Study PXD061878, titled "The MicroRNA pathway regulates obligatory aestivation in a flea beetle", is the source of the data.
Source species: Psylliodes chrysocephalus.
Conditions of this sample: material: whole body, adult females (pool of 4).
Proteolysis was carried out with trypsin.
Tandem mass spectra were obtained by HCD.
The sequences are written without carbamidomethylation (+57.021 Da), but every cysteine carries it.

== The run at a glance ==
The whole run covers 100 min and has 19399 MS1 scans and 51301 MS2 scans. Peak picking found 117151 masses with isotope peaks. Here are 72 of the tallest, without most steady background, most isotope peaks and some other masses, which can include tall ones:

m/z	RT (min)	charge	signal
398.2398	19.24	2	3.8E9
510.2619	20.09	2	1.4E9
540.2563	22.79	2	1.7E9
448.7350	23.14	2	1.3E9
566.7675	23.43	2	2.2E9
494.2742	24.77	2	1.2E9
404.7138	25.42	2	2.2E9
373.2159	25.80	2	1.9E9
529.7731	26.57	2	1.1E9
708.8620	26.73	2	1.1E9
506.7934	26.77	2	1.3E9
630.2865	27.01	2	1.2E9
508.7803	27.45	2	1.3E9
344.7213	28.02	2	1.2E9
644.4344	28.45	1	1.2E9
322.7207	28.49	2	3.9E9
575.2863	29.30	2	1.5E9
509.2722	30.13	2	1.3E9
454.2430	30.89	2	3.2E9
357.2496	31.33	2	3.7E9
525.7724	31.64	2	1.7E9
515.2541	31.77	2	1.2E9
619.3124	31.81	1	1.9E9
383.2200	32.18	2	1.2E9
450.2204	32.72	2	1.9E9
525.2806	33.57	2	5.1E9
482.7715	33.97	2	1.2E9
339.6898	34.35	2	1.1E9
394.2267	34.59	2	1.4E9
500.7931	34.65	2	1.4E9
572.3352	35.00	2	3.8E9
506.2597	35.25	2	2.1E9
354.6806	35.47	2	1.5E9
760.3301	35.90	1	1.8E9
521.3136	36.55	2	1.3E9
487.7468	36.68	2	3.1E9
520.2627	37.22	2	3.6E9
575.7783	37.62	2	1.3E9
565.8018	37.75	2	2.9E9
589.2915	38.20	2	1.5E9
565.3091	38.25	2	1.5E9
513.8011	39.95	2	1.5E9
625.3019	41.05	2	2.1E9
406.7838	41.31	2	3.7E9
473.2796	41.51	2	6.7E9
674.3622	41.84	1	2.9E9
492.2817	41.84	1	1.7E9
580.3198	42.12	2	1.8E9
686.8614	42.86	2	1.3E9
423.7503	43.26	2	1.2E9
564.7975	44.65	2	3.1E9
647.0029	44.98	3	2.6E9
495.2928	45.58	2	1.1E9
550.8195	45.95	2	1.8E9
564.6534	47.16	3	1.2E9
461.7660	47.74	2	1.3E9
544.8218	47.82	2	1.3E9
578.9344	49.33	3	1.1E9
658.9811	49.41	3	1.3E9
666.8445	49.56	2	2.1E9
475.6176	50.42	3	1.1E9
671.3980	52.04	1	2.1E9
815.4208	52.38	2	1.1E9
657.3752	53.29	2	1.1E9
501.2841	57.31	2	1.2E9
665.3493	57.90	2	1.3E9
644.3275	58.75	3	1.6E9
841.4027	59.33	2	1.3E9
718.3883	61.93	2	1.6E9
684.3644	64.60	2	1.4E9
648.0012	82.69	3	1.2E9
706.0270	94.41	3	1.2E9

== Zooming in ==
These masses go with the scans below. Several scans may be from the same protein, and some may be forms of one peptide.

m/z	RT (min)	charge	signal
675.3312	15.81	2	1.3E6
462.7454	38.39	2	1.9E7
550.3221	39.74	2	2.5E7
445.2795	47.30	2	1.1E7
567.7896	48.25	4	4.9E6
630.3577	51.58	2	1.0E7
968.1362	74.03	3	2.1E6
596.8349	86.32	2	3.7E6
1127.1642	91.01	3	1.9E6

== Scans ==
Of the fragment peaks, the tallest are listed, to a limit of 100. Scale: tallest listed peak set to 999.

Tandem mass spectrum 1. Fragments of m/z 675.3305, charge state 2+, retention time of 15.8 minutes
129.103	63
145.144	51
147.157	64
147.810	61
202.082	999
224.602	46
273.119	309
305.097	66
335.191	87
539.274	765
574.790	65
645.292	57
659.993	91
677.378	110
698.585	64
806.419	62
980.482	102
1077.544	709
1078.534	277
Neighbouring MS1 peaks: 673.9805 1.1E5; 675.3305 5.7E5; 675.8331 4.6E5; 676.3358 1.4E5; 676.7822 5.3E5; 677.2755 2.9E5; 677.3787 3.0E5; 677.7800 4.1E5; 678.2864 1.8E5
First choice: SNAPSSEATAVTSK (confidence 90%)
Protein: Pre-mRNA-processing factor 39 (PSYICH_LOCUS14912, A0A9P0D548)
Ion assignments: y3 335.191; y7 677.378; y8 806.419; y10 980.482; y11 1077.544; y11^2 539.274; y12^2 574.790; b2 202.082; b3 273.119; y1-H2O 129.103

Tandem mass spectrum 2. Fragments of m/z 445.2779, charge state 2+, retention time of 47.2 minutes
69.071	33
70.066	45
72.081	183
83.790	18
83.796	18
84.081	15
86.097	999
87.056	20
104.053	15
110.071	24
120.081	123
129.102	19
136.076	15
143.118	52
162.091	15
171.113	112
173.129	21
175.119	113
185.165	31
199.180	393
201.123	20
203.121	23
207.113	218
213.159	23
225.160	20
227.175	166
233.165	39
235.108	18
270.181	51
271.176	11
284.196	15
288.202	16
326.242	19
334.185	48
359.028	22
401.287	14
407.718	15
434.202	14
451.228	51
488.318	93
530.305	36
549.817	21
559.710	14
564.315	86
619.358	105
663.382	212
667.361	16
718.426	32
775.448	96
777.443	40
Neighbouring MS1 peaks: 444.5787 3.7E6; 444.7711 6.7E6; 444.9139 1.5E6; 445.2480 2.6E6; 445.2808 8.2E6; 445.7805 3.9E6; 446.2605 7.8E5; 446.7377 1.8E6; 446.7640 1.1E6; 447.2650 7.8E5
First choice: IIVLFER (confidence 90%)
Protein: Pre-mRNA-processing factor 39 (PSYICH_LOCUS14912, A0A9P0D548)
Ion assignments: y1 175.119; y3 451.228; y4 564.315; y5 663.382; b2 227.175; b3 326.242; y3-NH3 434.202; a2 199.180; internal-IV-CO 185.165; internal-IV 213.159; immonium V 72.081; immonium L/I 86.097; immonium F 120.081
Probably mixed in: IGVMSLIR (2+, m/z 444.77): b2 171.113; b3 270.181; y2 288.202; y3 401.287; y4 488.318; y5 619.358; y6 718.426; y7 775.448

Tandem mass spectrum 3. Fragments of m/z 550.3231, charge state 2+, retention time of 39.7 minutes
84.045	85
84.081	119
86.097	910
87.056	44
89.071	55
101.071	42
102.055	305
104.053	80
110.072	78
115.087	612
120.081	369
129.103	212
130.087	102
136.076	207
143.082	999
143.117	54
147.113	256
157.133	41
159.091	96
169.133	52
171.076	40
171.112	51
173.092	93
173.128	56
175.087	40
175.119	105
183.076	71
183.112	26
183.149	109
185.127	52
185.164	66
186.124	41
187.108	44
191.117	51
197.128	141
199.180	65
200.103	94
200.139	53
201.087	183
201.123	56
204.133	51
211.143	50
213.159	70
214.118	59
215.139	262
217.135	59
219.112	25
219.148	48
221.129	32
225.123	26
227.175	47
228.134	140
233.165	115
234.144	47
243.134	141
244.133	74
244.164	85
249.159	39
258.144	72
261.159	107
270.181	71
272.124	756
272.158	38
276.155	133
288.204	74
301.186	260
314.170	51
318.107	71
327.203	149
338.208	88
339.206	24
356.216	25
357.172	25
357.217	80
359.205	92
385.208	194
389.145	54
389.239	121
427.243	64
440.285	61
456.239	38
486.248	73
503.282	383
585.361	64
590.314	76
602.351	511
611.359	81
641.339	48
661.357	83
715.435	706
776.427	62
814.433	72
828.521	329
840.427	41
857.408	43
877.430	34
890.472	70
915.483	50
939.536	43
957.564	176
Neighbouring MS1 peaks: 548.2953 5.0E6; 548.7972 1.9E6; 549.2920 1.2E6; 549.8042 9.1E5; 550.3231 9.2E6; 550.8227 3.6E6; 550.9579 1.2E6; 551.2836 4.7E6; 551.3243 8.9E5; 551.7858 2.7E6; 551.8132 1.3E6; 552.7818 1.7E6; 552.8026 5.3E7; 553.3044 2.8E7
First choice: AAEILVNLEK (confidence 99%)
Protein: Pre-mRNA-processing factor 39 (PSYICH_LOCUS14912, A0A9P0D548)
Ion assignments: y1 147.113; y2 276.155; y3 389.239; y4 503.282; y5 602.351; y6 715.435; y7 828.521; y8 957.564; b2 143.082; b3 272.124; b4 385.208; y1-H2O 129.103; y1-NH3 130.087; y2-H2O 258.144; a2 115.087; a3 244.133; internal-AE-CO 173.092; internal-AE-H2O 183.076; internal-LV-CO 185.164; internal-VN-CO 186.124; internal-IL-CO 199.180; internal-NL-CO 200.139; internal-AE 201.087; internal-LV 213.159; internal-VN 214.118; internal-EI-CO 215.139; internal-EI-H2O 225.123; internal-IL 227.175; internal-NL 228.134; internal-EI 243.134; internal-AEI 314.170; internal-LVN 327.203; internal-EIL-H2O 338.208; internal-EIL 356.216; internal-ILVN 440.285; immonium E-H2O 84.045; immonium K-NH3 84.081; immonium L/I 86.097; immonium N 87.056; immonium E 102.055

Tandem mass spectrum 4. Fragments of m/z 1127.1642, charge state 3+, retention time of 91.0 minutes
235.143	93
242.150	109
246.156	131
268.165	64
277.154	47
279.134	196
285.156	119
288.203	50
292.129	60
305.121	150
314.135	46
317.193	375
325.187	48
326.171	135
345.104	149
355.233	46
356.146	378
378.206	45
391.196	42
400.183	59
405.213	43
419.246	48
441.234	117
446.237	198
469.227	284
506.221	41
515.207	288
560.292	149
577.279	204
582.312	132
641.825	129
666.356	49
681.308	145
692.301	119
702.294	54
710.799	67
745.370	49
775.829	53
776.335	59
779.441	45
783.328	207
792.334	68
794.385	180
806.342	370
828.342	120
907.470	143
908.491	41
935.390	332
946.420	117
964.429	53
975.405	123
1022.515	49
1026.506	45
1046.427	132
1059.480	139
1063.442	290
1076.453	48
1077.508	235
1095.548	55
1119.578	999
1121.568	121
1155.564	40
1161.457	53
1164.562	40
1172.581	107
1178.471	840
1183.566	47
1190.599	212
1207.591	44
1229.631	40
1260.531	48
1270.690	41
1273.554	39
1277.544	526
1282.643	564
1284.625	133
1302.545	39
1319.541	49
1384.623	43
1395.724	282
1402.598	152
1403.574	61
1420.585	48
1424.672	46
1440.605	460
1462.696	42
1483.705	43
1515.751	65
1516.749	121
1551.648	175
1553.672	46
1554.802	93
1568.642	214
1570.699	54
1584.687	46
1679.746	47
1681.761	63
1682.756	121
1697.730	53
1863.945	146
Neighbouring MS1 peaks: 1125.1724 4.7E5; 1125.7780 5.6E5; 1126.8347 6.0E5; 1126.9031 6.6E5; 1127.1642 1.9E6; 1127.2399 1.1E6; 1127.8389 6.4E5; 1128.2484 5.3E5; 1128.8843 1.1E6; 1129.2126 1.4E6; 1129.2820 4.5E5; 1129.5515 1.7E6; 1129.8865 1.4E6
First choice: AVNDDPTDFTGWTYLLQYVDQENDMEAAR isolated at M+2 (confidence 80%) / AVNDDPTDFTGWTYLLQ[Deamidated]YVDQENDMEAAR isolated at M+1 (confidence 10%)
Protein: Pre-mRNA-processing factor 39 (PSYICH_LOCUS14912, A0A9P0D548)
Ion assignments (best match): y2 246.156; y3 317.193; y4 446.237; y5 577.279; y6 692.301; y7 806.342; y8 935.390; y9 1063.442; y10 1178.471; y11 1277.544; y12 1440.605; y13 1568.642; y14 1681.761; b3 285.156; b4 400.183; b5 515.207; b8 828.342; b9 975.405; b10 1076.453; b12 1319.541; b13 1420.585; y9-NH3 1046.427; y10-NH3 1161.457; y11-NH3 1260.531; y13-NH3 1551.648; y13-H2O^2 775.829; y13-NH3^2 776.335; b12-NH3 1302.545; b13-H2O 1402.598; b13-NH3 1403.574; b15-NH3 1679.746; internal-LQ 242.150; internal-YL 277.154; internal-QY 292.129; internal-DPT 314.135; internal-NDD 345.104; internal-LLQ 355.233; internal-QYV 391.196; internal-LQY 405.213; internal-QYVD 506.221; y14 13C 1682.756

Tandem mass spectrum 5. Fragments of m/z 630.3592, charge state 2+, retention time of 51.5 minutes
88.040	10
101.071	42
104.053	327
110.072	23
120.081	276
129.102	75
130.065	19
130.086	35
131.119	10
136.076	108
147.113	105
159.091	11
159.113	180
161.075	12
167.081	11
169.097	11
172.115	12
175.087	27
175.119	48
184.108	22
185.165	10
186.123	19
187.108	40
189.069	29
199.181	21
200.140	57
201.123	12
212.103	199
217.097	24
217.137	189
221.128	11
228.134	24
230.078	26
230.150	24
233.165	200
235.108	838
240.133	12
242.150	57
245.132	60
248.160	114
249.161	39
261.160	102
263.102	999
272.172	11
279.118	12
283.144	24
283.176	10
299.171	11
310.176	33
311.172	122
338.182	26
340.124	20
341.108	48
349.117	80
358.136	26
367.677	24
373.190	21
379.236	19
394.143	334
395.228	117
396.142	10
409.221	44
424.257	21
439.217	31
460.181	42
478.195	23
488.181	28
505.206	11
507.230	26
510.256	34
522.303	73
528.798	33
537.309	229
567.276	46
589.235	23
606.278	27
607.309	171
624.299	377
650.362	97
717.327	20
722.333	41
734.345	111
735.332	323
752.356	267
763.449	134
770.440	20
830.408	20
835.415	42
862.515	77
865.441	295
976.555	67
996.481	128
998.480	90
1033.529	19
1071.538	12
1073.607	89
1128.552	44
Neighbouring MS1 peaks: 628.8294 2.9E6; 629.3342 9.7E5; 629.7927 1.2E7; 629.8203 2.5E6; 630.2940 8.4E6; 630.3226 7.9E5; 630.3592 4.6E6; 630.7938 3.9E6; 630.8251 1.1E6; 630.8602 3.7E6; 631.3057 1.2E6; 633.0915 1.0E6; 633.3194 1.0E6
First choice: SVPNVLQIAYR (confidence 90%)
Protein: Pre-mRNA-processing factor 39 (PSYICH_LOCUS14912, A0A9P0D548)
Ion assignments: y1 175.119; y2 338.182; y3 409.221; y4 522.303; y5 650.362; y6 763.449; y7 862.515; y8 976.555; y9 1073.607; y9^2 537.309; b2 187.108; y9-NH3^2 528.798; b2-H2O 169.097; a2 159.113; immonium Q 101.071; immonium Y 136.076
Probably mixed in: DFMIQGGDFTK (2+, m/z 629.79): y1 147.113; y2 248.160; b2 263.102; b3 394.143; y3 395.228; b4 507.230; y4 510.256; y5 567.276; y6 624.299; y7 752.356; y8 865.441; y9 996.481

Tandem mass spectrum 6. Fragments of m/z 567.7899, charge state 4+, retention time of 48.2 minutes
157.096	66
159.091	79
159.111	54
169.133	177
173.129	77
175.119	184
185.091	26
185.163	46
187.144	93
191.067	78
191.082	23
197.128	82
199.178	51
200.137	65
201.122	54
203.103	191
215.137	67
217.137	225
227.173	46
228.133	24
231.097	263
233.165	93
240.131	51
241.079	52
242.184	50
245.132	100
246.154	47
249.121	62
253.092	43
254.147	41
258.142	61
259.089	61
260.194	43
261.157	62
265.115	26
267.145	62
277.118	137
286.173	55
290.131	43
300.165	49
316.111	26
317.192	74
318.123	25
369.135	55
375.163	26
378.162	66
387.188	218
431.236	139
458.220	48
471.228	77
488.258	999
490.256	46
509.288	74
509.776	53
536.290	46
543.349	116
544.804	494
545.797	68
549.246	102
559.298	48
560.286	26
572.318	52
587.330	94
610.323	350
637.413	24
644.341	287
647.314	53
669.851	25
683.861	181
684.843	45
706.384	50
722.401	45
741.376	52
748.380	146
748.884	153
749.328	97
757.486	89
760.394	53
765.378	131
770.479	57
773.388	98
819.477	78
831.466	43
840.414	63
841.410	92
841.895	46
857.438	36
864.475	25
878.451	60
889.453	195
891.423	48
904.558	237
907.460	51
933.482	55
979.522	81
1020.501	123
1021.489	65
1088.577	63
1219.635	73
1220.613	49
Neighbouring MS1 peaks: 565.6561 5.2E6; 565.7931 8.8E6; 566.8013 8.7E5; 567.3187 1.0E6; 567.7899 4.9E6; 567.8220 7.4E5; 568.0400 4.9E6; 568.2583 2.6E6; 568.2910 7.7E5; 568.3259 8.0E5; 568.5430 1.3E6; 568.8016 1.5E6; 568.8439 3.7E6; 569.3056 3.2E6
First choice: KPNLHLQWAMFEEGVGNAAR (confidence 99%)
Protein: Pre-mRNA-processing factor 39 (PSYICH_LOCUS14912, A0A9P0D548)
Ion assignments: y1 175.119; y2 246.154; y3 317.192; y4 431.236; y5 488.258; y6 587.330; y7 644.341; y8 773.388; b8^2 509.288; b9^2 544.804; b10 1219.635; b10^2 610.323; b11^2 683.861; b12^2 748.380; b14^2 841.410; y3-NH3 300.165; y5-NH3 471.228; b9-NH3^2 536.290; internal-EEG 316.111; immonium W 159.091; b12^2 13C 748.884

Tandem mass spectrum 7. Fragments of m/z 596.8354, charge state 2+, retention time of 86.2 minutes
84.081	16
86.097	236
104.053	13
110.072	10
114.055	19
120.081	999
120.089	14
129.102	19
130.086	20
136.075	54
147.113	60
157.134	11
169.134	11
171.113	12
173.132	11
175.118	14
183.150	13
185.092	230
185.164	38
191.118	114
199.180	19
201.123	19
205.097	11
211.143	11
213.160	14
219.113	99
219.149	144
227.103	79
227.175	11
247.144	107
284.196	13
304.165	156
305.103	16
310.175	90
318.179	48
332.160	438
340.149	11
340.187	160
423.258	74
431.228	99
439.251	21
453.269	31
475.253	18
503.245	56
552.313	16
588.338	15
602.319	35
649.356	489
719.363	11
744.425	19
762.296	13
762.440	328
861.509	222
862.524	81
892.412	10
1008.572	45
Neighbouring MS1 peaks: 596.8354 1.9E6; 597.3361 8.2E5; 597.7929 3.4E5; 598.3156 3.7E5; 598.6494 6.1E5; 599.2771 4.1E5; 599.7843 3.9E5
First choice: [Acetyl]-AAFVLPELYK (confidence 99%)
Protein: Uncharacterized protein (PSYICH_LOCUS9494, A0A9P0GEP9)
Ion assignments: y1 147.113; y2 310.175; y3 423.258; y5 649.356; y6 762.440; y7 861.509; y8 1008.572; b1 114.055; b2 185.092; b3 332.160; b4 431.228; y1-H2O 129.102; y1-NH3 130.086; y6-H2O 744.425; a3 304.165; internal-LP-CO 183.150; internal-VL-CO 185.164; internal-AF-CO 191.118; internal-LP 211.143; internal-VL 213.160; internal-AF 219.113; internal-FV-CO 219.149; internal-PE 227.103; internal-FV 247.144; internal-AFV 318.179; internal-LPE 340.187; internal-LPEL 453.269; immonium K-NH3 84.081; immonium L/I 86.097; immonium F 120.081; immonium Y 136.075

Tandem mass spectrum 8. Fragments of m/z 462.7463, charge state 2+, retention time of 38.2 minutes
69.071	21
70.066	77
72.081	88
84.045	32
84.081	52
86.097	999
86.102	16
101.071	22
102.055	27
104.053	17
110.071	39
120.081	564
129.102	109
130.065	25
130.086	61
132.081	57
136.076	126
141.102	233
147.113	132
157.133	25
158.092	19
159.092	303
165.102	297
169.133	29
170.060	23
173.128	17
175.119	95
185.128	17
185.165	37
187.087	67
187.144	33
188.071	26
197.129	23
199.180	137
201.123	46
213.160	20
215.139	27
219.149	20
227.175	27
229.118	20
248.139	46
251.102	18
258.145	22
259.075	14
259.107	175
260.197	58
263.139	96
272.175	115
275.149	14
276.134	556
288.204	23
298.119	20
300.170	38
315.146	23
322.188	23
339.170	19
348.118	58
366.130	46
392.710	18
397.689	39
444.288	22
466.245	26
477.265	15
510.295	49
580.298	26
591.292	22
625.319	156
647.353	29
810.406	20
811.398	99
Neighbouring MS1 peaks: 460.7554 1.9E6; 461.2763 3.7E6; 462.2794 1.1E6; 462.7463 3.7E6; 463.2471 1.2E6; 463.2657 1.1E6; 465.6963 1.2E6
First choice: LWDSYIK (confidence 85%) / something unlisted (confidence 15%)
Protein: Pre-mRNA-processing factor 39 (PSYICH_LOCUS14912, A0A9P0D548)
Ion assignments: y1 147.113; y2 260.197; y4 510.295; y5 625.319; y6 811.398; b2 300.170; y1-H2O 129.102; y1-NH3 130.086; y6-NH3^2 397.689; a2 272.175; internal-DSY-H2O 348.118; internal-DSY 366.130; immonium K-NH3 84.081; immonium L/I 86.097; immonium Y 136.076; immonium W 159.092

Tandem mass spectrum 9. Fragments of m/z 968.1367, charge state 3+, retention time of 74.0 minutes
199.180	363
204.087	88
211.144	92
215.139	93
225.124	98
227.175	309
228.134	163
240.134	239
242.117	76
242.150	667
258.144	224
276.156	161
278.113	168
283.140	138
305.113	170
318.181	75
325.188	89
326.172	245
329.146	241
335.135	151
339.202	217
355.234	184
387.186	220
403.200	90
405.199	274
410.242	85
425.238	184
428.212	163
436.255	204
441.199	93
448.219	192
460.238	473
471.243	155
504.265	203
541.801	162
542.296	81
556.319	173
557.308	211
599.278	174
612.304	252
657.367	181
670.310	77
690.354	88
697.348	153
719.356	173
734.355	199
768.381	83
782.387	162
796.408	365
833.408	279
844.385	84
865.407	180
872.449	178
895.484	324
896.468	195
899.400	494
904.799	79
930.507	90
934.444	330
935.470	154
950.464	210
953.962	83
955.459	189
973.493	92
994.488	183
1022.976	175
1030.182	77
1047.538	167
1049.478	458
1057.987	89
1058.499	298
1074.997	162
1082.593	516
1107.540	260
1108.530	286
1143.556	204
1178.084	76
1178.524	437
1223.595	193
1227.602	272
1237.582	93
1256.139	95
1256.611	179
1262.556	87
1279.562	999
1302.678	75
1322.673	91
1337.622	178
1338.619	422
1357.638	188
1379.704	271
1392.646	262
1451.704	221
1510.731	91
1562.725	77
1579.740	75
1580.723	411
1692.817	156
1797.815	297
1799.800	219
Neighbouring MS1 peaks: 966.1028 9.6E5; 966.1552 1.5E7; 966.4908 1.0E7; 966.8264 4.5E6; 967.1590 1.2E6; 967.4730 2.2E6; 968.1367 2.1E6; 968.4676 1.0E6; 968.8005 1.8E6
First choice: IIEDPEVVVNDVGMITEDTNSQVEEK (confidence 99%)
Protein: Pre-mRNA-processing factor 39 (PSYICH_LOCUS14912, A0A9P0D548)
Ion assignments: y2 276.156; y3 405.199; y4 504.265; y6 719.356; y7 833.408; y8 934.444; y9 1049.478; y10 1178.524; y11 1279.562; y12 1392.646; y14 1580.723; y24^2 1338.619; b2 227.175; b4 471.243; b6 697.348; b7 796.408; b8 895.484; b11 1223.595; b12 1322.673; b13 1379.704; b14 1510.731; y2-H2O 258.144; y3-H2O 387.186; y11-NH3 1262.556; y14-H2O 1562.725; a2 199.180; precursor^2 1451.704; internal-PEV 326.172; internal-VND 329.146; internal-GMIT 403.200; internal-PEVV 425.238; internal-VVND 428.212; internal-DPEV 441.199

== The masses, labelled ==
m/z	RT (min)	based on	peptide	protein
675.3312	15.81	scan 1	SNAPSSEATAVTSK	Pre-mRNA-processing factor 39 (A0A9P0D548)
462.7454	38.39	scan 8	LWDSYIK	Pre-mRNA-processing factor 39 (A0A9P0D548)
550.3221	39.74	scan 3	AAEILVNLEK	Pre-mRNA-processing factor 39 (A0A9P0D548)
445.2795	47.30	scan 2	IIVLFER	Pre-mRNA-processing factor 39 (A0A9P0D548)
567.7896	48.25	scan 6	KPNLHLQWAMFEEGVGNAAR	Pre-mRNA-processing factor 39 (A0A9P0D548)
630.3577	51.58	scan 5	SVPNVLQIAYR	Pre-mRNA-processing factor 39 (A0A9P0D548)
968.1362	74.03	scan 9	IIEDPEVVVNDVGMITEDTNSQVEEK	Pre-mRNA-processing factor 39 (A0A9P0D548)
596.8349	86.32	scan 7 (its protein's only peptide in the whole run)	[Acetyl]-AAFVLPELYK	Uncharacterized protein (A0A9P0GEP9) (rests on one peptide)
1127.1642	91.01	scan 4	AVNDDPTDFTGWTYLLQYVDQENDMEAAR isolated at M+2 (uncertain)	Pre-mRNA-processing factor 39 (A0A9P0D548)

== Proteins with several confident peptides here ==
- Scans 1, 2, 3, 4, 5, 6, 8 and 9: 8 peptides of Pre-mRNA-processing factor 39 (PSYICH_LOCUS14912, A0A9P0D548). These scans cover residues 104-129, 567-595, 684-690, 849-855, 901-941 and 1093-1106 of its 1185 residues.